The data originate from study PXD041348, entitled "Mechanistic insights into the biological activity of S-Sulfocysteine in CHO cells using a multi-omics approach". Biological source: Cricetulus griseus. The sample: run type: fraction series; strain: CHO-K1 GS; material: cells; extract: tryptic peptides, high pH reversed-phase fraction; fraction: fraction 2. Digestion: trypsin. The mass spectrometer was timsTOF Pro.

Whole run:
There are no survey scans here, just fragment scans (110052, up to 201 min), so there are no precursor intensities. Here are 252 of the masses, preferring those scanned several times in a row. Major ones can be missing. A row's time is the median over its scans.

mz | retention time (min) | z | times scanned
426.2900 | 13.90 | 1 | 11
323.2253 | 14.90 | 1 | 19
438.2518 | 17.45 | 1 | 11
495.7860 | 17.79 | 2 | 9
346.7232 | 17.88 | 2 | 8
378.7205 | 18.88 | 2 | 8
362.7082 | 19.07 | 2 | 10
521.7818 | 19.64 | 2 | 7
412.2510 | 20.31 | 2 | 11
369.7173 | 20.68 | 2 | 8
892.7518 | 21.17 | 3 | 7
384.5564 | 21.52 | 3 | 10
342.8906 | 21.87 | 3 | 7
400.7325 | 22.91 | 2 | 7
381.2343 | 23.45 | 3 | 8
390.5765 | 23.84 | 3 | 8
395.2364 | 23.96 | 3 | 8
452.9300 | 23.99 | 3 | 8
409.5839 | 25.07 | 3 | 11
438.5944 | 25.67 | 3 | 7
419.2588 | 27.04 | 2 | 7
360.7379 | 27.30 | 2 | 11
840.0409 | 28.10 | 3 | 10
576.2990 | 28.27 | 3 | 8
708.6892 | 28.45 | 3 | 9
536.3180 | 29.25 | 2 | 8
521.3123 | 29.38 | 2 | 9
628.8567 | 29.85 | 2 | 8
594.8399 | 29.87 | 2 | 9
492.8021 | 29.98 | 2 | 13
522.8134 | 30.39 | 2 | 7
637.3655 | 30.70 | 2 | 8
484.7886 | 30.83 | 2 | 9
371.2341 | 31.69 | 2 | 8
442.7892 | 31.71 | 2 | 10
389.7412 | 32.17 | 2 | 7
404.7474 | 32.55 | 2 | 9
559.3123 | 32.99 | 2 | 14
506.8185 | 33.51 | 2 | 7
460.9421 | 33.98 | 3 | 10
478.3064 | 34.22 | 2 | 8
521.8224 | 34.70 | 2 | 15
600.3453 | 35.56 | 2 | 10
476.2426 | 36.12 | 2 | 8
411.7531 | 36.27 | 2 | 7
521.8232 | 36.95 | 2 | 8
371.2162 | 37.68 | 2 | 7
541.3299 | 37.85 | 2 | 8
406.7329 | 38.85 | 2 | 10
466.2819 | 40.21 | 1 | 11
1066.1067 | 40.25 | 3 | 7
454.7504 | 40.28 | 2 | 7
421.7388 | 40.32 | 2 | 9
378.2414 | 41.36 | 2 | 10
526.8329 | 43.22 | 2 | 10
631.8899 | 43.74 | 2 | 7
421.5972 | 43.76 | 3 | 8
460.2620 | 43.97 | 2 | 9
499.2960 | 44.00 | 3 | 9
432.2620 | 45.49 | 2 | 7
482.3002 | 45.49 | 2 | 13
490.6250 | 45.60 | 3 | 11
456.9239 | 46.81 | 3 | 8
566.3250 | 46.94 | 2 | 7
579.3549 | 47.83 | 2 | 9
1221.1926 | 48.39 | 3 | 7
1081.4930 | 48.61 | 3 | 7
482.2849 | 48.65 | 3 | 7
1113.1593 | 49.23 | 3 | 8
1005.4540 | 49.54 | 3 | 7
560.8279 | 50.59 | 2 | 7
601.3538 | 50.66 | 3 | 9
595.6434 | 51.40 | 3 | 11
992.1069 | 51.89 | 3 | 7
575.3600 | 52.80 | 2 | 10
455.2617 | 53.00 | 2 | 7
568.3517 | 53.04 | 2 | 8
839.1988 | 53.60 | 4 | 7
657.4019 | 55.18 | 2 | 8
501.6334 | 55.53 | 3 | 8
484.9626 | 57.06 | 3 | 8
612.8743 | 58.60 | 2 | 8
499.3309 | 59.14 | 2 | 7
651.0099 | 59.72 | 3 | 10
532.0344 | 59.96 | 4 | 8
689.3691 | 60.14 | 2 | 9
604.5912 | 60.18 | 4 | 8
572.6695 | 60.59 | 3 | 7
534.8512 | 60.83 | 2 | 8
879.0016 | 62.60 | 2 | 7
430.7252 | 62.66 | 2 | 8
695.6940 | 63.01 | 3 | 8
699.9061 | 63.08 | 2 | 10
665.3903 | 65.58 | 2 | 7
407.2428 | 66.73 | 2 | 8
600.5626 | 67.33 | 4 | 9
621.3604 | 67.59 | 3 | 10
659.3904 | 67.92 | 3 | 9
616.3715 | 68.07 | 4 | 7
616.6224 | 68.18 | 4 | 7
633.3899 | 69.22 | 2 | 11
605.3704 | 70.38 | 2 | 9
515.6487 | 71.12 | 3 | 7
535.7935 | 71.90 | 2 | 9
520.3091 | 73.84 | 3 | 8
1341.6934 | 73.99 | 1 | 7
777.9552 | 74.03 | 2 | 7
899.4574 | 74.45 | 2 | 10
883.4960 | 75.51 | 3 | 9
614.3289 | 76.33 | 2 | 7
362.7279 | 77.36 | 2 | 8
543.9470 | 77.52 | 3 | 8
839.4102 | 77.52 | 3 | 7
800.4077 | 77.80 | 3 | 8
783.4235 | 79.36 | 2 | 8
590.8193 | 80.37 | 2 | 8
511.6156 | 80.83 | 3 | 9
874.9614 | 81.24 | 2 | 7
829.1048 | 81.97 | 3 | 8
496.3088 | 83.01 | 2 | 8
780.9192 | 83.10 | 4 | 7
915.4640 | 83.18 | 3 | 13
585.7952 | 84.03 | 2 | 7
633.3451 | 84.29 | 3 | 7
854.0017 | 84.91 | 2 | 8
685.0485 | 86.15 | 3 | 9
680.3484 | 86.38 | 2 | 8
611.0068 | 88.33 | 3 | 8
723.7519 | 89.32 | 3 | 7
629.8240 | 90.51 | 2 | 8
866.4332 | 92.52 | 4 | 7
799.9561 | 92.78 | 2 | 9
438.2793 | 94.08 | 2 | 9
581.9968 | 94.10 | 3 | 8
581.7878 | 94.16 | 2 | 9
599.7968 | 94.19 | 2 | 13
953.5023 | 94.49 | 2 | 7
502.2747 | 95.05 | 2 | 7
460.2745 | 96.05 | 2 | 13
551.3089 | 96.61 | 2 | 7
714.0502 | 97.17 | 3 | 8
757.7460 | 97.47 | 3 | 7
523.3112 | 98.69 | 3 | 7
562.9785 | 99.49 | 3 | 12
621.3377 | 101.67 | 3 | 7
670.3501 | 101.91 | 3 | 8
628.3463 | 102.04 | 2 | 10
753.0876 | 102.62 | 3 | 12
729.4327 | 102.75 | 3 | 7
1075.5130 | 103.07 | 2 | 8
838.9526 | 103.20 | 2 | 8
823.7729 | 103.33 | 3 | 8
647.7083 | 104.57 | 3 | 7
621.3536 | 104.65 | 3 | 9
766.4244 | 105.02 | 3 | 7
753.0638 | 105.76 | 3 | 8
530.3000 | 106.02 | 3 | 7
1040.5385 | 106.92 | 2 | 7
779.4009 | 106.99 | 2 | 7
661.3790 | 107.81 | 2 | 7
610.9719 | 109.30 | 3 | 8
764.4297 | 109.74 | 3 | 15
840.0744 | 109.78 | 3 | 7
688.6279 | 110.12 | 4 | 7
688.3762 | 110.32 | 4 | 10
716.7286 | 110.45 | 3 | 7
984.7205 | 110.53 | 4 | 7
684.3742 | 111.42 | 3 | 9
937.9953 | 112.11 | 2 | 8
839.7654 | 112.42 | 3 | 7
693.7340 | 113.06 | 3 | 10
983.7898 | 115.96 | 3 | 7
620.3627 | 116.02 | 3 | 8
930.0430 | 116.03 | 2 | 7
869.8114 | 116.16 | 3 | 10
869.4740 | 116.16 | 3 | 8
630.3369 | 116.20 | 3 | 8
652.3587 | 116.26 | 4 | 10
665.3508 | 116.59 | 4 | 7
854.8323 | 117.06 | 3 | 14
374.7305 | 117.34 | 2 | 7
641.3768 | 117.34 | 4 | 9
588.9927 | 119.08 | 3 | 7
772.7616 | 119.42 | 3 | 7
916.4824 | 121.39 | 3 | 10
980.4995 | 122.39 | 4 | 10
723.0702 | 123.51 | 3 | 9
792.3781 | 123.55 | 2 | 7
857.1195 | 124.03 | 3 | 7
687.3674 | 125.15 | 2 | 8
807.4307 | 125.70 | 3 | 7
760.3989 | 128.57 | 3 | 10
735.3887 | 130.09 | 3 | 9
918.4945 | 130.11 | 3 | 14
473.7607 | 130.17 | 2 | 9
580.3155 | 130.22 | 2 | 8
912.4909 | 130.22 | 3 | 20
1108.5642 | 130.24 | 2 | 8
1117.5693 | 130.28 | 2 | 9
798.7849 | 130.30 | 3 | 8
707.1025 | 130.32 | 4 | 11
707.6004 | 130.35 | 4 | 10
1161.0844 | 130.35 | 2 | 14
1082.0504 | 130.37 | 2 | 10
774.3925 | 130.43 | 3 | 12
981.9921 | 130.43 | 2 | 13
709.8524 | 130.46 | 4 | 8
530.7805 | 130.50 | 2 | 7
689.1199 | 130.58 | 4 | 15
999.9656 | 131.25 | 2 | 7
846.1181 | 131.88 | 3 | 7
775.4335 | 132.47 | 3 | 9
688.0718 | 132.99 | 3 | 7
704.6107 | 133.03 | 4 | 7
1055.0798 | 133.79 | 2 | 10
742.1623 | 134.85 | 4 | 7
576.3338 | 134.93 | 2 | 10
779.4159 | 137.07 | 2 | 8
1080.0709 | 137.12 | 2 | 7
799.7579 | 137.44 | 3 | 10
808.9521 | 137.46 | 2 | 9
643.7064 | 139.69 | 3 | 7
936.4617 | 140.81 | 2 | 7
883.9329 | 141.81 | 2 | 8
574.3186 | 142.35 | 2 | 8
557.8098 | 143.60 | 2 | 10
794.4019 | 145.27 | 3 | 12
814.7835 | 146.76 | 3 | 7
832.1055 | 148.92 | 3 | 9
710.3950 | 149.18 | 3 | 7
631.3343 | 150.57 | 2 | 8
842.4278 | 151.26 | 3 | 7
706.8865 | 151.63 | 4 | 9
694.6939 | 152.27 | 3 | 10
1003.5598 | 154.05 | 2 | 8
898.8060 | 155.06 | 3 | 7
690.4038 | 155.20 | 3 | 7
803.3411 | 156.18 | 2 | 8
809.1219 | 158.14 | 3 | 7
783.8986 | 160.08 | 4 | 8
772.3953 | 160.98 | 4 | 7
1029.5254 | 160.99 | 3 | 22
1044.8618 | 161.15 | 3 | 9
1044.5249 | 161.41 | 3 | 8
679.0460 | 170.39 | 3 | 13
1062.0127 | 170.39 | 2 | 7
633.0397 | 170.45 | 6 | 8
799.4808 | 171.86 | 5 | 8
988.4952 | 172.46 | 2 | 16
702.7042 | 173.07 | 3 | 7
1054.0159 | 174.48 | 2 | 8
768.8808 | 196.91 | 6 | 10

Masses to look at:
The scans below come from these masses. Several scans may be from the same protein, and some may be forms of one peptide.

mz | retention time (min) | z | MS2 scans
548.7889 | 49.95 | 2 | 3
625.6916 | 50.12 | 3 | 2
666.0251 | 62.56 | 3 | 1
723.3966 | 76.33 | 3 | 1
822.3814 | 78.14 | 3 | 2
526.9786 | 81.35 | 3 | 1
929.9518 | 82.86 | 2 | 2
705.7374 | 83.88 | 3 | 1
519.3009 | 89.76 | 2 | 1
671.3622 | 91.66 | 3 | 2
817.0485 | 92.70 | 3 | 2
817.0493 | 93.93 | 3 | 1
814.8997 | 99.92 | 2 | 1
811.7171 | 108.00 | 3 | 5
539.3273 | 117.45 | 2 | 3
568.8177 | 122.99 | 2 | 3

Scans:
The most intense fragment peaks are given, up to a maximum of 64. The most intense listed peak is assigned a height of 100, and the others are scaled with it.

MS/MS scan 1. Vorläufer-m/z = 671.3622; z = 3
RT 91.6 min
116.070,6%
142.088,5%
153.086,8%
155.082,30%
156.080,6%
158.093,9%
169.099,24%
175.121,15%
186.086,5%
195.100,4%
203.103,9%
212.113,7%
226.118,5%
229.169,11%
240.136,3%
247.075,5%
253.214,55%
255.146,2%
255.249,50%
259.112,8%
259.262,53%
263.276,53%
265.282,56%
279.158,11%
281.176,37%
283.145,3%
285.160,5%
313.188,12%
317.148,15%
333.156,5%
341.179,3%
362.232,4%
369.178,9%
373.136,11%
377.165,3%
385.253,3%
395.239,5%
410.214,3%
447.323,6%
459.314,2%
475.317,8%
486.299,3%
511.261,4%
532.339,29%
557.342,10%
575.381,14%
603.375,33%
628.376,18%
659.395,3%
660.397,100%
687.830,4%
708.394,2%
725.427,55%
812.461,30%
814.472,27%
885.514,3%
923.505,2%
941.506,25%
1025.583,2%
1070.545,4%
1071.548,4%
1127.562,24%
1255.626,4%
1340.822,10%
Peptide: [TMTpro]-GLGAGPGAGEESPAATLPR
Probability: 99%
Fragment ions:
116.070,6% (?)
142.088,5% (?)
153.086,8% (?)
155.082,30% (int GP)
156.080,6% (?)
158.093,9% (y_1-NH3)
169.099,24% (?)
175.121,15% (y_1)
186.086,5% (int GAG)
195.100,4% (?)
203.103,9% (?)
212.113,7% (?)
226.118,5% (int AGP)
229.169,11% (?)
240.136,3% (?)
247.075,5% (?)
253.214,55% (?)
255.146,2% (y_2-NH3)
255.249,50% (?)
259.112,8% (?)
259.262,53% (?)
263.276,53% (?)
265.282,56% (?)
279.158,11% (?)
281.176,37% (?)
283.145,3% (?)
285.160,5% (?)
313.188,12% (?)
317.148,15% (?)
333.156,5% (?)
341.179,3% (int PAAT)
362.232,4% (b_1)
369.178,9% (?)
373.136,11% (?)
377.165,3% (?)
385.253,3% (y_3)
395.239,5% (?)
410.214,3% (?)
447.323,6% (a_2)
459.314,2% (?)
475.317,8% (b_2)
486.299,3% (y_4)
511.261,4% (?)
532.339,29% (b_3)
557.342,10% (y_5)
575.381,14% (a_4)
603.375,33% (b_4)
628.376,18% (y_6)
659.395,3% (?)
660.397,100% (b_5)
687.830,4% (?)
708.394,2% (y_7-NH3)
725.427,55% (y_7)
812.461,30% (y_8)
814.472,27% (b_7)
885.514,3% (b_8)
923.505,2% (y_9-H2O)
941.506,25% (y_9)
1025.583,2% (?)
1070.545,4% (y_10)
1071.548,4% (y_10 iso1)
1127.562,24% (y_11)
1255.626,4% (y_13)
1340.822,10% (?)

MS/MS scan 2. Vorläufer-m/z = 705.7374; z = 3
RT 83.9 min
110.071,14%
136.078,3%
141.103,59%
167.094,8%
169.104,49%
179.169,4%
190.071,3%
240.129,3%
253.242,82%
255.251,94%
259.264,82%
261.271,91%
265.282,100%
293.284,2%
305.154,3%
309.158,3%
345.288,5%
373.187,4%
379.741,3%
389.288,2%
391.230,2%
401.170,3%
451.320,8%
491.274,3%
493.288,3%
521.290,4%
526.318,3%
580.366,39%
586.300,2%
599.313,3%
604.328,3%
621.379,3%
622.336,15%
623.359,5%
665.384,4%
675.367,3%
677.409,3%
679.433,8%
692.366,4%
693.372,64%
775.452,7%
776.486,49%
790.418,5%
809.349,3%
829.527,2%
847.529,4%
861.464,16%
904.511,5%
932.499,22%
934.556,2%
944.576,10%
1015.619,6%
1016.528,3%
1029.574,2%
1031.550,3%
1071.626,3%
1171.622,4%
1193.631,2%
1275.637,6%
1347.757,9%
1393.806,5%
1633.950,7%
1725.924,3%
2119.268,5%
Peptide: [TMTpro]-SETAPAAPAAPAPVEK[TMTpro]
Probability: 99%
Fragment ions:
110.071,14% (?)
136.078,3% (?)
141.103,59% (?)
167.094,8% (?)
169.104,49% (?)
179.169,4% (?)
190.071,3% (?)
240.129,3% (?)
253.242,82% (?)
255.251,94% (?)
259.264,82% (?)
261.271,91% (?)
265.282,100% (?)
293.284,2% (?)
305.154,3% (?)
309.158,3% (?)
345.288,5% (?)
373.187,4% (?)
379.741,3% (y_4-H2O 2+)
389.288,2% (?)
391.230,2% (?)
401.170,3% (?)
451.320,8% (y_1)
491.274,3% (?)
493.288,3% (a_2)
521.290,4% (b_2)
526.318,3% (?)
580.366,39% (y_2)
586.300,2% (?)
599.313,3% (?)
604.328,3% (b_3-H2O)
621.379,3% (?)
622.336,15% (b_3)
623.359,5% (?)
665.384,4% (a_4)
675.367,3% (b_4-H2O)
677.409,3% (?)
679.433,8% (y_3)
692.366,4% (?)
693.372,64% (b_4)
775.452,7% (?)
776.486,49% (y_4)
790.418,5% (b_5)
809.349,3% (?)
829.527,2% (?)
847.529,4% (y_5)
861.464,16% (b_6)
904.511,5% (a_7)
932.499,22% (b_7)
934.556,2% (?)
944.576,10% (y_6)
1015.619,6% (y_7)
1016.528,3% (?)
1029.574,2% (b_8)
1031.550,3% (?)
1071.626,3% (?)
1171.622,4% (b_10)
1193.631,2% (?)
1275.637,6% (?)
1347.757,9% (?)
1393.806,5% (?)
1633.950,7% (?)
1725.924,3% (?)
2119.268,5% (?)

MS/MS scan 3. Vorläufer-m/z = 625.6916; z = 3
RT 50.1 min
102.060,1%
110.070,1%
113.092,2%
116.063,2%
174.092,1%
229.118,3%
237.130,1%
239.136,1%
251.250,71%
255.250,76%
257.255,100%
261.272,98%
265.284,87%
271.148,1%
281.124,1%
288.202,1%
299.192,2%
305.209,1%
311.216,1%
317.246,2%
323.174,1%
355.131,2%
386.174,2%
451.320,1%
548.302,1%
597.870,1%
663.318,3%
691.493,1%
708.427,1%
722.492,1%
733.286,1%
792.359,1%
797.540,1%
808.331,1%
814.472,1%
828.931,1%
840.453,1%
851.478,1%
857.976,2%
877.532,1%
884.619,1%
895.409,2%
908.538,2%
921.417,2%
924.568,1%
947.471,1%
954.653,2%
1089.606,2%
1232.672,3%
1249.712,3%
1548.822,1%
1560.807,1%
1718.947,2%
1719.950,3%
Peptide: [TMTpro]-ENDEEAK[TMTpro]K[TMTpro]
Probability: 90%
Fragment ions:
102.060,1% (?)
110.070,1% (?)
113.092,2% (?)
116.063,2% (?)
174.092,1% (?)
229.118,3% (?)
237.130,1% (?)
239.136,1% (?)
251.250,71% (?)
255.250,76% (?)
257.255,100% (?)
261.272,98% (?)
265.284,87% (?)
271.148,1% (?)
281.124,1% (?)
288.202,1% (?)
299.192,2% (?)
305.209,1% (?)
311.216,1% (?)
317.246,2% (?)
323.174,1% (?)
355.131,2% (?)
386.174,2% (?)
451.320,1% (y_1)
548.302,1% (b_2)
597.870,1% (y_5-H2O 2+)
663.318,3% (b_3)
691.493,1% (?)
708.427,1% (?)
722.492,1% (?)
733.286,1% (?)
792.359,1% (b_4)
797.540,1% (?)
808.331,1% (?)
814.472,1% (?)
828.931,1% (?)
840.453,1% (?)
851.478,1% (?)
857.976,2% (?)
877.532,1% (?)
884.619,1% (?)
895.409,2% (?)
908.538,2% (?)
921.417,2% (b_5)
924.568,1% (?)
947.471,1% (?)
954.653,2% (y_3)
1089.606,2% (?)
1232.672,3% (?)
1249.712,3% (?)
1548.822,1% (?)
1560.807,1% (?)
1718.947,2% (?)
1719.950,3% (?)

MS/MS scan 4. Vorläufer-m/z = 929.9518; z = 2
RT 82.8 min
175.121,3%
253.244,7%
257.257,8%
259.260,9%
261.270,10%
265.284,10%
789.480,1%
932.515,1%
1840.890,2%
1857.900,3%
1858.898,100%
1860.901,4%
Peptide: [TMTpro]-SGQLVSC[Carbamidomethyl]SMDDTVR
Probability: 60%
Fragment ions:
175.121,3% (y_1)
253.244,7% (?)
257.257,8% (?)
259.260,9% (?)
261.270,10% (?)
265.284,10% (?)
789.480,1% (b_5)
932.515,1% (?)
1840.890,2% (?)
1857.900,3% (?)
1858.898,100% (parent)
1860.901,4% (?)

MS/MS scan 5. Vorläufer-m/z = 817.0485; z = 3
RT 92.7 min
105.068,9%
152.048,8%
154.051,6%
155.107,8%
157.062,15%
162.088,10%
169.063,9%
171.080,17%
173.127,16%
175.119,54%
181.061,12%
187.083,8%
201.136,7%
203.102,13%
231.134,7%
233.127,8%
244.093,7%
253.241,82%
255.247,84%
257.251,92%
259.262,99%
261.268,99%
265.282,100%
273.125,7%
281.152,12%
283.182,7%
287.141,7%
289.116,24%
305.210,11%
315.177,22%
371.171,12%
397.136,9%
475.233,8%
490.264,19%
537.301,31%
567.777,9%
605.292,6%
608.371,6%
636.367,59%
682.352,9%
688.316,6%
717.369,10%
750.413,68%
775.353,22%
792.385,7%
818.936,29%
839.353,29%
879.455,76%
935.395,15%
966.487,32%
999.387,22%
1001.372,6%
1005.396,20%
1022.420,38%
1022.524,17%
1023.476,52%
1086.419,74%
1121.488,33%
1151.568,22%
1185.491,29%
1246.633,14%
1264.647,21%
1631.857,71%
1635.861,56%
Peptide: [TMTpro]-MTVNESGQLVSC[Carbamidomethyl]SM[Oxidation]DDTVR
Probability: 99%
Fragment ions:
105.068,9% (?)
152.048,8% (?)
154.051,6% (?)
155.107,8% (?)
157.062,15% (?)
162.088,10% (?)
169.063,9% (?)
171.080,17% (?)
173.127,16% (?)
175.119,54% (y_1)
181.061,12% (?)
187.083,8% (?)
201.136,7% (?)
203.102,13% (?)
231.134,7% (?)
233.127,8% (?)
244.093,7% (?)
253.241,82% (?)
255.247,84% (?)
257.251,92% (?)
259.262,99% (?)
261.268,99% (?)
265.282,100% (?)
273.125,7% (?)
281.152,12% (?)
283.182,7% (?)
287.141,7% (?)
289.116,24% (?)
305.210,11% (?)
315.177,22% (?)
371.171,12% (?)
397.136,9% (?)
475.233,8% (?)
490.264,19% (y_4)
537.301,31% (b_2)
567.777,9% (?)
605.292,6% (y_5)
608.371,6% (a_3)
636.367,59% (b_3)
682.352,9% (?)
688.316,6% (?)
717.369,10% (?)
750.413,68% (b_4)
775.353,22% (y_7-CH4SO)
792.385,7% (?)
818.936,29% (?)
839.353,29% (y_7)
879.455,76% (b_5)
935.395,15% (?)
966.487,32% (b_6)
999.387,22% (y_8)
1001.372,6% (?)
1005.396,20% (?)
1022.420,38% (y_9-CH4SO)
1022.524,17% (?)
1023.476,52% (?)
1086.419,74% (y_9)
1121.488,33% (y_10-CH4SO)
1151.568,22% (b_8)
1185.491,29% (y_10)
1246.633,14% (b_9-H2O)
1264.647,21% (b_9)
1631.857,71% (?)
1635.861,56% (?)

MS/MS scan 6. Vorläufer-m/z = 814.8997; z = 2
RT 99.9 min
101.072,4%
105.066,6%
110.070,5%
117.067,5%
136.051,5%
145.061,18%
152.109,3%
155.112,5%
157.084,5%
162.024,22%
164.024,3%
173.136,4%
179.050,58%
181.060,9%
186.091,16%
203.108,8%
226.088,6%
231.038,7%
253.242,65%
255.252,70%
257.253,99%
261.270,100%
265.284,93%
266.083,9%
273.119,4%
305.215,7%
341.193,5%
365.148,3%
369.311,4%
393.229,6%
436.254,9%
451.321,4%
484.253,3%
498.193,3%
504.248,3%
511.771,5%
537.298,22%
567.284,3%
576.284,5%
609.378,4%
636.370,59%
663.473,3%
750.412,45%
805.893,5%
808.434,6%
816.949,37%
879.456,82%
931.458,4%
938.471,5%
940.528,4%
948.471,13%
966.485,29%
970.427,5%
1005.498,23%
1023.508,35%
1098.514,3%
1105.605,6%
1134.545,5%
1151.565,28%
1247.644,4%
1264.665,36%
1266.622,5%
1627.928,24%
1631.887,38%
Compared with scan 5, the neutral mass is about 820.34 Da lighter. Recurring here: scan 5's b_2, b_3, b_4, b_5, b_6 and b_8. Shifted by that mass: scan 5's y_8 to 179.050 (y_1 here), y_9 to 266.083 (y_2 here), y_10 to 365.148 (y_3 here).
Peptide: [TMTpro]-MTVNESGQLVSC[Carbamidomethyl]
Probability: 99%
Fragment ions:
101.072,4% (Imm-Q)
105.066,6% (?)
110.070,5% (?)
117.067,5% (?)
136.051,5% (?)
145.061,18% (?)
152.109,3% (?)
155.112,5% (?)
157.084,5% (?)
162.024,22% (?)
164.024,3% (?)
173.136,4% (?)
179.050,58% (y_1)
181.060,9% (?)
186.091,16% (?)
203.108,8% (?)
226.088,6% (?)
231.038,7% (?)
253.242,65% (?)
255.252,70% (?)
257.253,99% (?)
261.270,100% (?)
265.284,93% (?)
266.083,9% (y_2)
273.119,4% (int SGQ)
305.215,7% (whole tag)
341.193,5% (?)
365.148,3% (y_3)
369.311,4% (?)
393.229,6% (?)
436.254,9% (b_1)
451.321,4% (?)
484.253,3% (?)
498.193,3% (?)
504.248,3% (?)
511.771,5% (?)
537.298,22% (b_2)
567.284,3% (?)
576.284,5% (?)
609.378,4% (?)
636.370,59% (b_3)
663.473,3% (?)
750.412,45% (b_4)
805.893,5% (parent-H2O 2+)
808.434,6% (?)
816.949,37% (?)
879.456,82% (b_5)
931.458,4% (?)
938.471,5% (?)
940.528,4% (?)
948.471,13% (b_6-H2O)
966.485,29% (b_6)
970.427,5% (?)
1005.498,23% (b_7-H2O)
1023.508,35% (b_7)
1098.514,3% (?)
1105.605,6% (?)
1134.545,5% (b_8-NH3)
1151.565,28% (b_8)
1247.644,4% (?)
1264.665,36% (?)
1266.622,5% (?)
1627.928,24% (?)
1631.887,38% (?)

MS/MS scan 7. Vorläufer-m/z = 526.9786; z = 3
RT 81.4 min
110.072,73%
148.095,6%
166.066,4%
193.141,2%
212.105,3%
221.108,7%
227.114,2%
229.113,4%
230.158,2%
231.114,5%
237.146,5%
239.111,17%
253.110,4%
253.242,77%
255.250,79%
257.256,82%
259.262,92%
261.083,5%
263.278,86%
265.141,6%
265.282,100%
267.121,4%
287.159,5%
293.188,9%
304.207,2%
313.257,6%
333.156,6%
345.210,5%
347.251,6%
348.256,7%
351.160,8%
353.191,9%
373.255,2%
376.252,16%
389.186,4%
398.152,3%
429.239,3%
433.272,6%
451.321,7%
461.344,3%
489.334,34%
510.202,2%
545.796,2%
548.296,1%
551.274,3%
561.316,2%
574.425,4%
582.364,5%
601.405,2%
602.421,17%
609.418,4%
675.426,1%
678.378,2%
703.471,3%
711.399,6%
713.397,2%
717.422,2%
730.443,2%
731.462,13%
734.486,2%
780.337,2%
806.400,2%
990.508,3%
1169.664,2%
Peptide: [TMTpro]-ALIEHEMK[TMTpro]
Probability: 99%
Fragment ions:
110.072,73% (Imm-H)
148.095,6% (?)
166.066,4% (?)
193.141,2% (?)
212.105,3% (?)
221.108,7% (?)
227.114,2% (?)
229.113,4% (?)
230.158,2% (?)
231.114,5% (?)
237.146,5% (?)
239.111,17% (?)
253.110,4% (?)
253.242,77% (?)
255.250,79% (?)
257.256,82% (?)
259.262,92% (?)
261.083,5% (?)
263.278,86% (?)
265.141,6% (?)
265.282,100% (?)
267.121,4% (?)
287.159,5% (?)
293.188,9% (?)
304.207,2% (?)
313.257,6% (?)
333.156,6% (?)
345.210,5% (?)
347.251,6% (?)
348.256,7% (a_1)
351.160,8% (?)
353.191,9% (?)
373.255,2% (?)
376.252,16% (b_1)
389.186,4% (?)
398.152,3% (int HEM)
429.239,3% (?)
433.272,6% (?)
451.321,7% (y_1)
461.344,3% (a_2)
489.334,34% (b_2)
510.202,2% (?)
545.796,2% (y_6 2+)
548.296,1% (?)
551.274,3% (?)
561.316,2% (?)
574.425,4% (a_3)
582.364,5% (y_2)
601.405,2% (?)
602.421,17% (b_3)
609.418,4% (?)
675.426,1% (?)
678.378,2% (?)
703.471,3% (a_4)
711.399,6% (y_3)
713.397,2% (?)
717.422,2% (?)
730.443,2% (?)
731.462,13% (b_4)
734.486,2% (?)
780.337,2% (?)
806.400,2% (?)
990.508,3% (?)
1169.664,2% (?)

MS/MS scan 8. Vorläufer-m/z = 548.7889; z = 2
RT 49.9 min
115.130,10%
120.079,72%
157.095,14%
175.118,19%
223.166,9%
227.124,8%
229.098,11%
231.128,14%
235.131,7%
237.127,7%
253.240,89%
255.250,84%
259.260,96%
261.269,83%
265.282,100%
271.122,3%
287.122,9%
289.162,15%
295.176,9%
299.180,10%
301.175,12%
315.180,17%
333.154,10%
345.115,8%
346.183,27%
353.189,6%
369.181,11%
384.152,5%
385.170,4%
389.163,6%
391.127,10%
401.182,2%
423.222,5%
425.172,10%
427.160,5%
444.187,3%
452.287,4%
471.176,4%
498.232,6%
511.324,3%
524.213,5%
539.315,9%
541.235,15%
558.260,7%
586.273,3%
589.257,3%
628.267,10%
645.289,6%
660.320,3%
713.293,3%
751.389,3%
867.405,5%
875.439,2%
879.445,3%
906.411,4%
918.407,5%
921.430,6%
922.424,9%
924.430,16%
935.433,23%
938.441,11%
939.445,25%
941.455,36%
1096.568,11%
Peptide: [TMTpro]-FSPDGNR
Probability: 95%
Fragment ions:
115.130,10% (?)
120.079,72% (Imm-F)
157.095,14% (?)
175.118,19% (y_1)
223.166,9% (?)
227.124,8% (?)
229.098,11% (?)
231.128,14% (?)
235.131,7% (?)
237.127,7% (?)
253.240,89% (?)
255.250,84% (?)
259.260,96% (?)
261.269,83% (?)
265.282,100% (?)
271.122,3% (y_5-NH3 2+)
287.122,9% (?)
289.162,15% (y_2)
295.176,9% (?)
299.180,10% (?)
301.175,12% (?)
315.180,17% (?)
333.154,10% (?)
345.115,8% (?)
346.183,27% (y_3)
353.189,6% (?)
369.181,11% (?)
384.152,5% (?)
385.170,4% (?)
389.163,6% (?)
391.127,10% (?)
401.182,2% (?)
423.222,5% (?)
425.172,10% (?)
427.160,5% (?)
444.187,3% (y_4-NH3)
452.287,4% (b_1)
471.176,4% (?)
498.232,6% (?)
511.324,3% (a_2)
524.213,5% (?)
539.315,9% (b_2)
541.235,15% (y_5-NH3)
558.260,7% (y_5)
586.273,3% (?)
589.257,3% (?)
628.267,10% (y_6-NH3)
645.289,6% (y_6)
660.320,3% (?)
713.293,3% (?)
751.389,3% (b_4)
867.405,5% (?)
875.439,2% (?)
879.445,3% (?)
906.411,4% (?)
918.407,5% (?)
921.430,6% (?)
922.424,9% (?)
924.430,16% (?)
935.433,23% (?)
938.441,11% (?)
939.445,25% (?)
941.455,36% (?)
1096.568,11% (parent)

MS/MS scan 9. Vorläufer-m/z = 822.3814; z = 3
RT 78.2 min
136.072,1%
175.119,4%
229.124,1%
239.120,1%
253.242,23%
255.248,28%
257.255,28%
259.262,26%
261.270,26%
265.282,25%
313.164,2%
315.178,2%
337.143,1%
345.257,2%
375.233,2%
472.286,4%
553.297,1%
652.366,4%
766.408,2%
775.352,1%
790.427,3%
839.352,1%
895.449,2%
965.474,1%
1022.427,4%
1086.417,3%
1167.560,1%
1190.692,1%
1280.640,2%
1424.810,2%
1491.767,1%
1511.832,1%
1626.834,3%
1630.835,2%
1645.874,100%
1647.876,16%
Against scan 5, the neutral mass is about 16.00 Da heavier. Recurring here: that scan's y_1, y_7 and y_9. Shifted by that mass: that scan's b_2 to 553.297, b_3 to 652.366, b_4 to 766.408, b_5 to 895.449, b_8 to 1167.560.
Peptide: [TMTpro]-M[Oxidation]TVNESGQLVSC[Carbamidomethyl]SM[Oxidation]DDTVR
Probability: 90%
Fragment ions:
136.072,1% (?)
175.119,4% (y_1)
229.124,1% (?)
239.120,1% (?)
253.242,23% (?)
255.248,28% (?)
257.255,28% (?)
259.262,26% (?)
261.270,26% (?)
265.282,25% (?)
313.164,2% (?)
315.178,2% (?)
337.143,1% (?)
345.257,2% (?)
375.233,2% (y_3)
472.286,4% (?)
553.297,1% (b_2)
652.366,4% (b_3)
766.408,2% (b_4)
775.352,1% (y_7-CH4SO)
790.427,3% (?)
839.352,1% (y_7)
895.449,2% (b_5)
965.474,1% (?)
1022.427,4% (?)
1086.417,3% (y_9)
1167.560,1% (b_8)
1190.692,1% (?)
1280.640,2% (b_9)
1424.810,2% (?)
1491.767,1% (?)
1511.832,1% (?)
1626.834,3% (?)
1630.835,2% (?)
1645.874,100% (?)
1647.876,16% (?)

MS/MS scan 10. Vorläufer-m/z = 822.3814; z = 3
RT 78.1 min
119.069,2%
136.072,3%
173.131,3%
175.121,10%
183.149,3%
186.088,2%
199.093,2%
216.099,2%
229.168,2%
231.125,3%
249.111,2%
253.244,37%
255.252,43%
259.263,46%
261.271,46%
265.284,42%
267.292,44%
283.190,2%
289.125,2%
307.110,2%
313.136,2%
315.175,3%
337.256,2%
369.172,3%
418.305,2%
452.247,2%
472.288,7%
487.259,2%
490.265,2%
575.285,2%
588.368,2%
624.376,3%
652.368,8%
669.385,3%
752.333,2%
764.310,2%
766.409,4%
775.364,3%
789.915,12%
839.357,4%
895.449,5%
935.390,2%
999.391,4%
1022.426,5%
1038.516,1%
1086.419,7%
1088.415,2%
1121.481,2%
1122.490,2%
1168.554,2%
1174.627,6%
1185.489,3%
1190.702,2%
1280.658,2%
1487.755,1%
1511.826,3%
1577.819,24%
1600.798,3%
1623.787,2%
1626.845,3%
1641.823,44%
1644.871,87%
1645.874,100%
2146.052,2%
Same precursor as scan 9 and at about the same time. Shared peaks include scan 9's b_3, b_4, b_5, b_9, y_1, y_7 and y_9.
Peptide: [TMTpro]-M[Oxidation]TVNESGQLVSC[Carbamidomethyl]SM[Oxidation]DDTVR
Probability: 90%
Fragment ions:
119.069,2% (?)
136.072,3% (?)
173.131,3% (?)
175.121,10% (y_1)
183.149,3% (?)
186.088,2% (?)
199.093,2% (?)
216.099,2% (?)
229.168,2% (?)
231.125,3% (?)
249.111,2% (?)
253.244,37% (?)
255.252,43% (?)
259.263,46% (?)
261.271,46% (?)
265.284,42% (?)
267.292,44% (?)
283.190,2% (?)
289.125,2% (?)
307.110,2% (?)
313.136,2% (?)
315.175,3% (?)
337.256,2% (?)
369.172,3% (?)
418.305,2% (?)
452.247,2% (b_1)
472.288,7% (?)
487.259,2% (?)
490.265,2% (y_4)
575.285,2% (?)
588.368,2% (b_3-CH4SO)
624.376,3% (a_3)
652.368,8% (b_3)
669.385,3% (?)
752.333,2% (y_6)
764.310,2% (?)
766.409,4% (b_4)
775.364,3% (y_7-CH4SO)
789.915,12% (?)
839.357,4% (y_7)
895.449,5% (b_5)
935.390,2% (y_8-CH4SO)
999.391,4% (y_8)
1022.426,5% (y_9-CH4SO)
1038.516,1% (?)
1086.419,7% (y_9)
1088.415,2% (?)
1121.481,2% (?)
1122.490,2% (?)
1168.554,2% (?)
1174.627,6% (?)
1185.489,3% (y_10)
1190.702,2% (?)
1280.658,2% (b_9)
1487.755,1% (?)
1511.826,3% (?)
1577.819,24% (?)
1600.798,3% (?)
1623.787,2% (?)
1626.845,3% (?)
1641.823,44% (?)
1644.871,87% (?)
1645.874,100% (?)
2146.052,2% (?)

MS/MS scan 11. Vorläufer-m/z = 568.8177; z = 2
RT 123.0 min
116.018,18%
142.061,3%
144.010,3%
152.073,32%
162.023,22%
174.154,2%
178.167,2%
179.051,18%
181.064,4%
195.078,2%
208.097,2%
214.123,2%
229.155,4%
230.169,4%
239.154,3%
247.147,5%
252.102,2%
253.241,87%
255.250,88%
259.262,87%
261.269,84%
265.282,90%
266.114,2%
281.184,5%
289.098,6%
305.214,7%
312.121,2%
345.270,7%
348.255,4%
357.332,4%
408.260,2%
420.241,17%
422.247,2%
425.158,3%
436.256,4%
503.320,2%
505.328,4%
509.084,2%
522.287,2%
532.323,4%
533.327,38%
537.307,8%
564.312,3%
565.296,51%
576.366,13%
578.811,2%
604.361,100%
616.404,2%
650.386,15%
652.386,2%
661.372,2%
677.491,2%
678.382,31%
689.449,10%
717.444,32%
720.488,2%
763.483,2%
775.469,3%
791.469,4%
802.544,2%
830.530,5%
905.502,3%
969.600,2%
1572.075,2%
Peptide: [TMTpro]-DLAILQC[Carbamidomethyl]
Probability: 90%
Runners-up: [TMTpro]-DLALIQC[Carbamidomethyl] 5%
I/L variants: identical fragment masses.
Fragment ions for the leading candidate:
116.018,18% (?)
142.061,3% (?)
144.010,3% (?)
152.073,32% (?)
162.023,22% (?)
174.154,2% (?)
178.167,2% (?)
179.051,18% (y_1)
181.064,4% (?)
195.078,2% (?)
208.097,2% (?)
214.123,2% (?)
229.155,4% (?)
230.169,4% (?)
239.154,3% (?)
247.147,5% (?)
252.102,2% (?)
253.241,87% (?)
255.250,88% (?)
259.262,87% (?)
261.269,84% (?)
265.282,90% (?)
266.114,2% (?)
281.184,5% (?)
289.098,6% (y_2-H2O)
305.214,7% (whole tag)
312.121,2% (?)
345.270,7% (?)
348.255,4% (?)
357.332,4% (?)
408.260,2% (?)
420.241,17% (b_1)
422.247,2% (?)
425.158,3% (?)
436.256,4% (?)
503.320,2% (?)
505.328,4% (a_2)
509.084,2% (?)
522.287,2% (?)
532.323,4% (?)
533.327,38% (b_2)
537.307,8% (?)
564.312,3% (?)
565.296,51% (?)
576.366,13% (a_3)
578.811,2% (?)
604.361,100% (b_3)
616.404,2% (?)
650.386,15% (?)
652.386,2% (?)
661.372,2% (?)
677.491,2% (?)
678.382,31% (?)
689.449,10% (a_4)
717.444,32% (b_4)
720.488,2% (?)
763.483,2% (?)
775.469,3% (?)
791.469,4% (?)
802.544,2% (?)
830.530,5% (b_5)
905.502,3% (?)
969.600,2% (?)
1572.075,2% (?)

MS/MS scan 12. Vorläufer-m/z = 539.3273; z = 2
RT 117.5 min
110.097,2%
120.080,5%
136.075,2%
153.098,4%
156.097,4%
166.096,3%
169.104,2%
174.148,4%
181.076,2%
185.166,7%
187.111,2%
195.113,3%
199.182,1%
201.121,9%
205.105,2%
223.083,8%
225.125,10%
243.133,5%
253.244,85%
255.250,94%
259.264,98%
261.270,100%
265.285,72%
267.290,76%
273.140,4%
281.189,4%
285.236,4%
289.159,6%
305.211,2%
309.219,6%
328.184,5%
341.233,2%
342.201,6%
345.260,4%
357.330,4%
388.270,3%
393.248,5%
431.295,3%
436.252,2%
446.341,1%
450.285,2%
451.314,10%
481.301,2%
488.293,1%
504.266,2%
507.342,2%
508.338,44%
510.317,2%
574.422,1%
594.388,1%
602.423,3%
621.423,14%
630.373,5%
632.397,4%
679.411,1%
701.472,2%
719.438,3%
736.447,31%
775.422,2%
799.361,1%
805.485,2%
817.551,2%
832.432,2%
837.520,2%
Peptide: [Acetyl]-SLVDLGK[TMTpro]
Probability: 99%
Fragment ions:
110.097,2% (?)
120.080,5% (?)
136.075,2% (?)
153.098,4% (?)
156.097,4% (?)
166.096,3% (?)
169.104,2% (?)
174.148,4% (?)
181.076,2% (?)
185.166,7% (?)
187.111,2% (?)
195.113,3% (?)
199.182,1% (?)
201.121,9% (?)
205.105,2% (?)
223.083,8% (?)
225.125,10% (b_2-H2O)
243.133,5% (b_2)
253.244,85% (?)
255.250,94% (?)
259.264,98% (?)
261.270,100% (?)
265.285,72% (?)
267.290,76% (?)
273.140,4% (?)
281.189,4% (?)
285.236,4% (?)
289.159,6% (?)
305.211,2% (whole tag)
309.219,6% (?)
328.184,5% (?)
341.233,2% (?)
342.201,6% (b_3)
345.260,4% (?)
357.330,4% (?)
388.270,3% (?)
393.248,5% (?)
431.295,3% (?)
436.252,2% (?)
446.341,1% (?)
450.285,2% (?)
451.314,10% (y_1)
481.301,2% (?)
488.293,1% (?)
504.266,2% (?)
507.342,2% (?)
508.338,44% (y_2)
510.317,2% (?)
574.422,1% (?)
594.388,1% (?)
602.423,3% (?)
621.423,14% (y_3)
630.373,5% (?)
632.397,4% (?)
679.411,1% (?)
701.472,2% (?)
719.438,3% (?)
736.447,31% (y_4)
775.422,2% (?)
799.361,1% (?)
805.485,2% (?)
817.551,2% (?)
832.432,2% (?)
837.520,2% (?)

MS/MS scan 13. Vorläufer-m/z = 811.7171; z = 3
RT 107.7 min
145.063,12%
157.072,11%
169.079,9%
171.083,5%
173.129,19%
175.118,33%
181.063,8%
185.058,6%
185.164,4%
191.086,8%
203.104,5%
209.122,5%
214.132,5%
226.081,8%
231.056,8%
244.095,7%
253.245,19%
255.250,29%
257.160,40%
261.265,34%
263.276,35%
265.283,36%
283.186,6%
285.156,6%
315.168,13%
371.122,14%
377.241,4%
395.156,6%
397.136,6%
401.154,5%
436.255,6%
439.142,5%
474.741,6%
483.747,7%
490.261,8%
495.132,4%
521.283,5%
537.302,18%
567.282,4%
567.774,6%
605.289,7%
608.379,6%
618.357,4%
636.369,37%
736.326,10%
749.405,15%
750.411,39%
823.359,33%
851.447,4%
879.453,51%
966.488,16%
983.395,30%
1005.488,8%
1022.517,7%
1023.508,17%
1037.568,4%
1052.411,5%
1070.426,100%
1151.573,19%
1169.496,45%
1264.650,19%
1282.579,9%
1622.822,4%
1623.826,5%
Compared with scan 5, this peptide measures about 15.99 Da lighter. Shared peaks include scan 5's b_4, b_5, b_6, b_8, b_9, y_1, y_4 and y_5. Shifted by that mass: scan 5's y_7 to 823.359, y_8 to 983.395, y_9 to 1070.426, y_10 to 1169.496.
Peptide: [TMTpro]-MTVNESGQLVSC[Carbamidomethyl]SMDDTVR
Probability: 99%
Fragment ions:
145.063,12% (?)
157.072,11% (?)
169.079,9% (?)
171.083,5% (?)
173.129,19% (?)
175.118,33% (y_1)
181.063,8% (?)
185.058,6% (?)
185.164,4% (?)
191.086,8% (?)
203.104,5% (?)
209.122,5% (?)
214.132,5% (?)
226.081,8% (?)
231.056,8% (?)
244.095,7% (?)
253.245,19% (?)
255.250,29% (?)
257.160,40% (y_2-NH3)
261.265,34% (?)
263.276,35% (?)
265.283,36% (?)
283.186,6% (?)
285.156,6% (?)
315.168,13% (int TVN)
371.122,14% (?)
377.241,4% (?)
395.156,6% (?)
397.136,6% (?)
401.154,5% (?)
436.255,6% (b_1)
439.142,5% (?)
474.741,6% (?)
483.747,7% (?)
490.261,8% (y_4)
495.132,4% (?)
521.283,5% (?)
537.302,18% (b_2)
567.282,4% (?)
567.774,6% (?)
605.289,7% (y_5)
608.379,6% (a_3)
618.357,4% (b_3-H2O)
636.369,37% (b_3)
736.326,10% (y_6)
749.405,15% (?)
750.411,39% (b_4)
823.359,33% (y_7)
851.447,4% (?)
879.453,51% (b_5)
966.488,16% (b_6)
983.395,30% (y_8)
1005.488,8% (b_7-H2O)
1022.517,7% (?)
1023.508,17% (b_7)
1037.568,4% (?)
1052.411,5% (y_9-H2O)
1070.426,100% (y_9)
1151.573,19% (b_8)
1169.496,45% (y_10)
1264.650,19% (b_9)
1282.579,9% (y_11)
1622.822,4% (?)
1623.826,5% (?)

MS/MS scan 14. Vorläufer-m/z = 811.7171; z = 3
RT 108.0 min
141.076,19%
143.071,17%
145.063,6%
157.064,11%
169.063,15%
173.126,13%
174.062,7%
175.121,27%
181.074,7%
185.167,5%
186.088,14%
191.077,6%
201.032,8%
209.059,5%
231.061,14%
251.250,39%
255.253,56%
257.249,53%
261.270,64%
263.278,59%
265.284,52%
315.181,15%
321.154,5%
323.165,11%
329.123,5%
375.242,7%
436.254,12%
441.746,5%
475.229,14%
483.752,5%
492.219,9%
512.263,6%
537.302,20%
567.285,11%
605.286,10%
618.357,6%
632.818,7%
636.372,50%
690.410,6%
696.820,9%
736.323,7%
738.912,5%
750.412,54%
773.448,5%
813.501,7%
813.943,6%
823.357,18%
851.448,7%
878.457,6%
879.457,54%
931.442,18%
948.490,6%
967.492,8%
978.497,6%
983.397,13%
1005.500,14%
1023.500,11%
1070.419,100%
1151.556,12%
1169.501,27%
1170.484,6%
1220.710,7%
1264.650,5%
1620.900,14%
Same precursor as scan 13 and at about the same time. The peaks in common include scan 13's b_9, y_1, y_5, y_6, y_7, y_8, y_9 and y_10.
Peptide: [TMTpro]-MTVNESGQLVSC[Carbamidomethyl]SMDDTVR
Probability: 99%
Fragment ions:
141.076,19% (?)
143.071,17% (?)
145.063,6% (?)
157.064,11% (?)
169.063,15% (?)
173.126,13% (?)
174.062,7% (?)
175.121,27% (y_1)
181.074,7% (?)
185.167,5% (?)
186.088,14% (int GQ)
191.077,6% (?)
201.032,8% (?)
209.059,5% (?)
231.061,14% (int DD)
251.250,39% (?)
255.253,56% (?)
257.249,53% (?)
261.270,64% (?)
263.278,59% (?)
265.284,52% (?)
315.181,15% (?)
321.154,5% (?)
323.165,11% (?)
329.123,5% (?)
375.242,7% (y_3)
436.254,12% (b_1)
441.746,5% (?)
475.229,14% (?)
483.752,5% (?)
492.219,9% (?)
512.263,6% (?)
537.302,20% (b_2)
567.285,11% (?)
605.286,10% (y_5)
618.357,6% (b_3-H2O)
632.818,7% (?)
636.372,50% (b_3)
690.410,6% (?)
696.820,9% (y_12-H2O 2+)
736.323,7% (y_6)
738.912,5% (?)
750.412,54% (b_4)
773.448,5% (?)
813.501,7% (?)
813.943,6% (?)
823.357,18% (y_7)
851.448,7% (?)
878.457,6% (?)
879.457,54% (b_5)
931.442,18% (?)
948.490,6% (b_6-H2O)
967.492,8% (?)
978.497,6% (?)
983.397,13% (y_8)
1005.500,14% (b_7-H2O)
1023.500,11% (b_7)
1070.419,100% (y_9)
1151.556,12% (b_8)
1169.501,27% (y_10)
1170.484,6% (?)
1220.710,7% (?)
1264.650,5% (b_9)
1620.900,14% (?)

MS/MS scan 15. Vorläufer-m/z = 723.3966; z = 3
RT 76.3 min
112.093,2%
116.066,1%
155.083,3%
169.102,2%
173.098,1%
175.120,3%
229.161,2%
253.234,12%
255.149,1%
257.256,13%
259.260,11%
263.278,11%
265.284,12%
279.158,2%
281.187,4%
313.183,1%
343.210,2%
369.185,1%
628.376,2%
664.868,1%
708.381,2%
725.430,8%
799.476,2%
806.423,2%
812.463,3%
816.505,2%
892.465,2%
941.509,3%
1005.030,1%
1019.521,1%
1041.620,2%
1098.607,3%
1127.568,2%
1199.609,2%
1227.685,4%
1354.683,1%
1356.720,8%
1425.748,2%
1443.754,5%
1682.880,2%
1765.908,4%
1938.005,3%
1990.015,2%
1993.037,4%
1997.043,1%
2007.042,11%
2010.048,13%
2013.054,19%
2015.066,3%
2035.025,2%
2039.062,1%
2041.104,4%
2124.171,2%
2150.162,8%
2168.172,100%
Compared with scan 1, this peptide measures about 156.10 Da heavier. The peaks in common include that scan's y_1, y_6, y_7, y_8, y_9 and y_11. Shifted by that mass: that scan's b_5 to 816.505 (b_6 here), b_8 to 1041.620 (b_9 here).
Peptide: [TMTpro]-RGLGAGPGAGEESPAATLPR
Probability: 99%
Fragment ions:
112.093,2% (?)
116.066,1% (?)
155.083,3% (?)
169.102,2% (?)
173.098,1% (?)
175.120,3% (y_1)
229.161,2% (?)
253.234,12% (?)
255.149,1% (y_2-NH3)
257.256,13% (?)
259.260,11% (?)
263.278,11% (?)
265.284,12% (?)
279.158,2% (?)
281.187,4% (?)
313.183,1% (?)
343.210,2% (?)
369.185,1% (?)
628.376,2% (y_6)
664.868,1% (?)
708.381,2% (?)
725.430,8% (y_7)
799.476,2% (b_6-NH3)
806.423,2% (b_15 2+)
812.463,3% (y_8)
816.505,2% (b_6)
892.465,2% (b_17 2+)
941.509,3% (y_9)
1005.030,1% (?)
1019.521,1% (?)
1041.620,2% (b_9)
1098.607,3% (?)
1127.568,2% (y_11)
1199.609,2% (?)
1227.685,4% (b_11)
1354.683,1% (?)
1356.720,8% (b_12)
1425.748,2% (b_13-H2O)
1443.754,5% (b_13)
1682.880,2% (b_16)
1765.908,4% (b_17-H2O)
1938.005,3% (?)
1990.015,2% (?)
1993.037,4% (?)
1997.043,1% (?)
2007.042,11% (?)
2010.048,13% (?)
2013.054,19% (?)
2015.066,3% (?)
2035.025,2% (?)
2039.062,1% (?)
2041.104,4% (?)
2124.171,2% (?)
2150.162,8% (?)
2168.172,100% (parent)

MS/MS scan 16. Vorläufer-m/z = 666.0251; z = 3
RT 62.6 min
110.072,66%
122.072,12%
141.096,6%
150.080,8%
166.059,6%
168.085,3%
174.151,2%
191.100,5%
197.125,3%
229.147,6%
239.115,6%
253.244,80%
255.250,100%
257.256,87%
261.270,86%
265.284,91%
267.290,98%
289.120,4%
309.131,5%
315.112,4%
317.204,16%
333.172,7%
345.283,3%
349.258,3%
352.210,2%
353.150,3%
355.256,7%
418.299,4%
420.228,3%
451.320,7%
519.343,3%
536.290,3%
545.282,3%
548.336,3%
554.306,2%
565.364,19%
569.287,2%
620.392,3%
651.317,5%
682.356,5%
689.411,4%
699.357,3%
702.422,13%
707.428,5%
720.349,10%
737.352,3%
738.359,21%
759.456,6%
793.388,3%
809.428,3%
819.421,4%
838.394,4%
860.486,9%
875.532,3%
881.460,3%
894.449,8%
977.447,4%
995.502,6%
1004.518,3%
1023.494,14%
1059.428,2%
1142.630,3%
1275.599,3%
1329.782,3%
Peptide: [TMTpro]-DSGSSVGEITGHNK[TMTpro]
Probability: 99%
Fragment ions:
110.072,66% (Imm-H)
122.072,12% (?)
141.096,6% (?)
150.080,8% (?)
166.059,6% (?)
168.085,3% (?)
174.151,2% (?)
191.100,5% (?)
197.125,3% (?)
229.147,6% (?)
239.115,6% (?)
253.244,80% (?)
255.250,100% (?)
257.256,87% (?)
261.270,86% (?)
265.284,91% (?)
267.290,98% (?)
289.120,4% (?)
309.131,5% (int GHN)
315.112,4% (?)
317.204,16% (?)
333.172,7% (?)
345.283,3% (?)
349.258,3% (?)
352.210,2% (?)
353.150,3% (?)
355.256,7% (?)
418.299,4% (?)
420.228,3% (?)
451.320,7% (y_1)
519.343,3% (?)
536.290,3% (?)
545.282,3% (?)
548.336,3% (y_2-NH3)
554.306,2% (?)
565.364,19% (y_2)
569.287,2% (?)
620.392,3% (?)
651.317,5% (?)
682.356,5% (?)
689.411,4% (?)
699.357,3% (?)
702.422,13% (y_3)
707.428,5% (?)
720.349,10% (b_5-H2O)
737.352,3% (?)
738.359,21% (b_5)
759.456,6% (?)
793.388,3% (?)
809.428,3% (?)
819.421,4% (b_6-H2O)
838.394,4% (?)
860.486,9% (y_5)
875.532,3% (?)
881.460,3% (?)
894.449,8% (b_7)
977.447,4% (?)
995.502,6% (a_8)
1004.518,3% (?)
1023.494,14% (b_8)
1059.428,2% (?)
1142.630,3% (?)
1275.599,3% (?)
1329.782,3% (?)

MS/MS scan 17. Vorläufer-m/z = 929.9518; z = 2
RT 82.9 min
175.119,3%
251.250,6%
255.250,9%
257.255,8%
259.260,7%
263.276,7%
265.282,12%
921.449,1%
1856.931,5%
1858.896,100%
Peptide: [TMTpro]-SGQLVSC[Carbamidomethyl]SMDDTVR
Probability: 60%
Fragment ions:
175.119,3% (y_1)
251.250,6% (?)
255.250,9% (?)
257.255,8% (?)
259.260,7% (?)
263.276,7% (?)
265.282,12% (?)
921.449,1% (parent-NH3 2+)
1856.931,5% (?)
1858.896,100% (parent)

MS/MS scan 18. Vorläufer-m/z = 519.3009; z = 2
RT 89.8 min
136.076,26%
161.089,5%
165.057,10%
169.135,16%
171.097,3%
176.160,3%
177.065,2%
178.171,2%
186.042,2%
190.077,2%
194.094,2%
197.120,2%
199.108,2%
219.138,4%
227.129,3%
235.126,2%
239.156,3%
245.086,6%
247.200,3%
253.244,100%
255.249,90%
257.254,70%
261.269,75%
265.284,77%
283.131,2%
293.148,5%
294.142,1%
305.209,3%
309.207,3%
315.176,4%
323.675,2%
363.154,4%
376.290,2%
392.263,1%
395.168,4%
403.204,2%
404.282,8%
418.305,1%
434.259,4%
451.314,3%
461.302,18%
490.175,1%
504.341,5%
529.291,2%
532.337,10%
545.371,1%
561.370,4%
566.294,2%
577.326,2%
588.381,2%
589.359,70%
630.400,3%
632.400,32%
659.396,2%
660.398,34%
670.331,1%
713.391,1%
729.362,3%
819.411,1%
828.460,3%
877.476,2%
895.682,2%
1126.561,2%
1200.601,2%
Peptide: not identified

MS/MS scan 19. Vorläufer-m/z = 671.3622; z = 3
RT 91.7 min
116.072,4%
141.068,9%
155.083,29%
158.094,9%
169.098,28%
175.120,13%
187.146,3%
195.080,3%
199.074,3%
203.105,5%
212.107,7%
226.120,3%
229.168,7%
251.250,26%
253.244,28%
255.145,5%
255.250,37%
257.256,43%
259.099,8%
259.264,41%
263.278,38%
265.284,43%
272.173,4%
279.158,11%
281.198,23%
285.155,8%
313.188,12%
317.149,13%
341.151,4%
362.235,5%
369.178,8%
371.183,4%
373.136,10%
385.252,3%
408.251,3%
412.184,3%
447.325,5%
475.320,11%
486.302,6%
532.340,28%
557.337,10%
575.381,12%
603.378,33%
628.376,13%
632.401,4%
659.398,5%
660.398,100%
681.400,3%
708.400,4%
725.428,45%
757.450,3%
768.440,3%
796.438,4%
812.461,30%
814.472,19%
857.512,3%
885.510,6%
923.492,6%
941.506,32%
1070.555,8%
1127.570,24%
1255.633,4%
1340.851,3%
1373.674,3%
Same precursor as scan 1 and at about the same time. The peaks in common include scan 1's y_5, y_6, y_7, y_8, y_9, y_10, y_11 and y_13.
Peptide: [TMTpro]-GLGAGPGAGEESPAATLPR
Probability: 99%
Fragment ions:
116.072,4% (?)
141.068,9% (?)
155.083,29% (int GP)
158.094,9% (y_1-NH3)
169.098,28% (int PA)
175.120,13% (y_1)
187.146,3% (?)
195.080,3% (?)
199.074,3% (?)
203.105,5% (?)
212.107,7% (?)
226.120,3% (int AGP)
229.168,7% (?)
251.250,26% (?)
253.244,28% (?)
255.145,5% (y_2-NH3)
255.250,37% (?)
257.256,43% (?)
259.099,8% (?)
259.264,41% (?)
263.278,38% (?)
265.284,43% (?)
272.173,4% (y_2)
279.158,11% (?)
281.198,23% (?)
285.155,8% (?)
313.188,12% (?)
317.149,13% (?)
341.151,4% (?)
362.235,5% (b_1)
369.178,8% (?)
371.183,4% (?)
373.136,10% (?)
385.252,3% (y_3)
408.251,3% (?)
412.184,3% (int PGAGE)
447.325,5% (a_2)
475.320,11% (b_2)
486.302,6% (y_4)
532.340,28% (b_3)
557.337,10% (y_5)
575.381,12% (a_4)
603.378,33% (b_4)
628.376,13% (y_6)
632.401,4% (a_5)
659.398,5% (?)
660.398,100% (b_5)
681.400,3% (?)
708.400,4% (y_7-NH3)
725.428,45% (y_7)
757.450,3% (b_6)
768.440,3% (?)
796.438,4% (?)
812.461,30% (y_8)
814.472,19% (b_7)
857.512,3% (a_8)
885.510,6% (b_8)
923.492,6% (y_9-H2O)
941.506,32% (y_9)
1070.555,8% (y_10)
1127.570,24% (y_11)
1255.633,4% (y_13)
1340.851,3% (?)
1373.674,3% (?)

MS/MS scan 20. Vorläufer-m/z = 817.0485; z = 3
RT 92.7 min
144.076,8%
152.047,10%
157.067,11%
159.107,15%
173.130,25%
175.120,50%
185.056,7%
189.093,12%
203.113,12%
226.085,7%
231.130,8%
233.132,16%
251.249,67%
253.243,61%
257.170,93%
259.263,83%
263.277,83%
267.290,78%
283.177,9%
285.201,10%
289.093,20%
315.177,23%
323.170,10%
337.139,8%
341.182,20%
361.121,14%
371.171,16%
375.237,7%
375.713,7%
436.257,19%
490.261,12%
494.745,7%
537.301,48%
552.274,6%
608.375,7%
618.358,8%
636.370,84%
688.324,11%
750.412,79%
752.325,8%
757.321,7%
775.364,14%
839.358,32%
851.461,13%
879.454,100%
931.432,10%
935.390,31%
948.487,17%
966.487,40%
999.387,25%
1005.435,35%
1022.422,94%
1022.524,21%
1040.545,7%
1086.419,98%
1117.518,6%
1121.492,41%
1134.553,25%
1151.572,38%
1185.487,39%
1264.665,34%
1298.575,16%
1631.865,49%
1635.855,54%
Same precursor as scan 5 and at about the same time. Shared peaks include scan 5's b_8, b_9, y_1, y_4, y_7, y_8, y_9 and y_10.
Peptide: [TMTpro]-MTVNESGQLVSC[Carbamidomethyl]SM[Oxidation]DDTVR
Probability: 99%
Fragment ions:
144.076,8% (?)
152.047,10% (?)
157.067,11% (?)
159.107,15% (?)
173.130,25% (?)
175.120,50% (y_1)
185.056,7% (?)
189.093,12% (?)
203.113,12% (?)
226.085,7% (?)
231.130,8% (?)
233.132,16% (?)
251.249,67% (?)
253.243,61% (?)
257.170,93% (?)
259.263,83% (?)
263.277,83% (?)
267.290,78% (?)
283.177,9% (?)
285.201,10% (?)
289.093,20% (?)
315.177,23% (?)
323.170,10% (?)
337.139,8% (?)
341.182,20% (?)
361.121,14% (?)
371.171,16% (?)
375.237,7% (y_3)
375.713,7% (?)
436.257,19% (b_1)
490.261,12% (y_4)
494.745,7% (?)
537.301,48% (b_2)
552.274,6% (?)
608.375,7% (a_3)
618.358,8% (b_3-H2O)
636.370,84% (b_3)
688.324,11% (y_6-CH4SO)
750.412,79% (b_4)
752.325,8% (y_6)
757.321,7% (?)
775.364,14% (?)
839.358,32% (y_7)
851.461,13% (a_5)
879.454,100% (b_5)
931.432,10% (?)
935.390,31% (y_8-CH4SO)
948.487,17% (b_6-H2O)
966.487,40% (b_6)
999.387,25% (y_8)
1005.435,35% (?)
1022.422,94% (y_9-CH4SO)
1022.524,21% (?)
1040.545,7% (?)
1086.419,98% (y_9)
1117.518,6% (?)
1121.492,41% (y_10-CH4SO)
1134.553,25% (b_8-NH3)
1151.572,38% (b_8)
1185.487,39% (y_10)
1264.665,34% (b_9)
1298.575,16% (y_11)
1631.865,49% (?)
1635.855,54% (?)

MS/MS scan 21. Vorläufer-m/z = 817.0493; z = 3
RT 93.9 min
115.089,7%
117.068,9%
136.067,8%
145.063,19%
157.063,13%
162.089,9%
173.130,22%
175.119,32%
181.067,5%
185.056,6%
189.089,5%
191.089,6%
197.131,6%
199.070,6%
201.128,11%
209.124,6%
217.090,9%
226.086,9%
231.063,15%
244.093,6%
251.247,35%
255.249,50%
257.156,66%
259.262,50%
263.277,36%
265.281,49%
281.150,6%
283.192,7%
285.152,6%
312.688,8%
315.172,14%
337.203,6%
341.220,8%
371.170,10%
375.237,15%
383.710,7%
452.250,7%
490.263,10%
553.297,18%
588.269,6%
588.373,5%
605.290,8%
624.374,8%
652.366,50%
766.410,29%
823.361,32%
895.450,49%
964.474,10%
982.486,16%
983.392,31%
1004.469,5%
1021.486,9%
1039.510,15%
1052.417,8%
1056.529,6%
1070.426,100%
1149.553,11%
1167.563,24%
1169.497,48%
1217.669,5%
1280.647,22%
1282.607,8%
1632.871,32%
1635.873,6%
Same precursor as scan 5. A modification may sit on another residue here, which would move the fragments between the two sites. Shared peaks include scan 5's y_1, y_4 and y_5.
Peptide: [TMTpro]-M[Oxidation]TVNESGQLVSC[Carbamidomethyl]SMDDTVR
Probability: 99%
Fragment ions:
115.089,7% (?)
117.068,9% (?)
136.067,8% (?)
145.063,19% (?)
157.063,13% (?)
162.089,9% (?)
173.130,22% (?)
175.119,32% (y_1)
181.067,5% (?)
185.056,6% (?)
189.089,5% (?)
191.089,6% (?)
197.131,6% (?)
199.070,6% (?)
201.128,11% (?)
209.124,6% (?)
217.090,9% (?)
226.086,9% (?)
231.063,15% (int DD)
244.093,6% (int NE)
251.247,35% (?)
255.249,50% (?)
257.156,66% (?)
259.262,50% (?)
263.277,36% (?)
265.281,49% (?)
281.150,6% (?)
283.192,7% (?)
285.152,6% (?)
312.688,8% (?)
315.172,14% (?)
337.203,6% (?)
341.220,8% (int QLV)
371.170,10% (?)
375.237,15% (y_3)
383.710,7% (?)
452.250,7% (b_1)
490.263,10% (y_4)
553.297,18% (b_2)
588.269,6% (?)
588.373,5% (?)
605.290,8% (y_5)
624.374,8% (a_3)
652.366,50% (b_3)
766.410,29% (b_4)
823.361,32% (y_7)
895.450,49% (b_5)
964.474,10% (b_6-H2O)
982.486,16% (b_6)
983.392,31% (y_8)
1004.469,5% (?)
1021.486,9% (b_7-H2O)
1039.510,15% (b_7)
1052.417,8% (y_9-H2O)
1056.529,6% (?)
1070.426,100% (y_9)
1149.553,11% (b_8-H2O)
1167.563,24% (b_8)
1169.497,48% (y_10)
1217.669,5% (?)
1280.647,22% (b_9)
1282.607,8% (?)
1632.871,32% (?)
1635.873,6% (?)

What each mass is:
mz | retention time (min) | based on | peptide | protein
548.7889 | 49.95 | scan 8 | [TMTpro]-FSPDGNR | Solute carrier family 2, facilitated glucose transporter member 9-like protein (A0A061IHI2)
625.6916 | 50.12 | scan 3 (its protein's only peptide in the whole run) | [TMTpro]-ENDEEAK[TMTpro]K[TMTpro] | Poglut3 (rests on one peptide)
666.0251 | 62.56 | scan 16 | [TMTpro]-DSGSSVGEITGHNK[TMTpro] | Solute carrier family 2, facilitated glucose transporter member 9-like protein (A0A061IHI2)
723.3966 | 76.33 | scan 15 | [TMTpro]-RGLGAGPGAGEESPAATLPR | Pgrmc2
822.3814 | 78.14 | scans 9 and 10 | [TMTpro]-M[Oxidation]TVNESGQLVSC[Carbamidomethyl]SM[Oxidation]DDTVR | Solute carrier family 2, facilitated glucose transporter member 9-like protein (A0A061IHI2)
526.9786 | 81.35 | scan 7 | [TMTpro]-ALIEHEMK[TMTpro] | palmitoyl-protein hydrolase (A0A3L7I8J4)
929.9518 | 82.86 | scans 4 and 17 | [TMTpro]-SGQLVSC[Carbamidomethyl]SMDDTVR (uncertain) | Solute carrier family 2, facilitated glucose transporter member 9-like protein (A0A061IHI2), if the peptide is right
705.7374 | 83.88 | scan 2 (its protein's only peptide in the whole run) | [TMTpro]-SETAPAAPAAPAPVEK[TMTpro] | Histone H1.3 (A0A9J7JEG9) (rests on one peptide)
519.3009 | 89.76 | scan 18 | unlabelled | -
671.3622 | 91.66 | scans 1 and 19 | [TMTpro]-GLGAGPGAGEESPAATLPR | Pgrmc2
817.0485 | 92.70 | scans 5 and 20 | [TMTpro]-MTVNESGQLVSC[Carbamidomethyl]SM[Oxidation]DDTVR | Solute carrier family 2, facilitated glucose transporter member 9-like protein (A0A061IHI2)
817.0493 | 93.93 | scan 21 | [TMTpro]-M[Oxidation]TVNESGQLVSC[Carbamidomethyl]SMDDTVR | Solute carrier family 2, facilitated glucose transporter member 9-like protein (A0A061IHI2)
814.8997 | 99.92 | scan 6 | [TMTpro]-MTVNESGQLVSC[Carbamidomethyl] | Solute carrier family 2, facilitated glucose transporter member 9-like protein (A0A061IHI2)
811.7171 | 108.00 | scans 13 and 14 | [TMTpro]-MTVNESGQLVSC[Carbamidomethyl]SMDDTVR | Solute carrier family 2, facilitated glucose transporter member 9-like protein (A0A061IHI2)
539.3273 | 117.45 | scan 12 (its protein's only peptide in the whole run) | [Acetyl]-SLVDLGK[TMTpro] | Gabpb2 (rests on one peptide)
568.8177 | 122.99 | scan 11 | [TMTpro]-DLAILQC[Carbamidomethyl] | palmitoyl-protein hydrolase (A0A3L7I8J4)

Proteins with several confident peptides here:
- Scans 1, 15 and 19: 2 peptides of Membrane-associated progesterone receptor component 2 isoform X2 (Pgrmc2, A0A8C2MME9). These scans cover residues 75-94 of its 220 residues.
- Scans 5, 6, 8, 9, 10, 13, 14, 16, 20 and 21: 4 peptides of Solute carrier family 2, facilitated glucose transporter member 9-like protein (H671_1g3114, A0A061IHI2). These scans cover residues 125-138, 188-194 and 360-378 of its 1040 residues. Scans 4 and 17 may belong here too.
- Scans 7 and 11: 2 peptides of palmitoyl-protein hydrolase (LOC100759021, A0A3L7I8J4). These scans cover residues 101-108 and 165-171 of its 231 residues.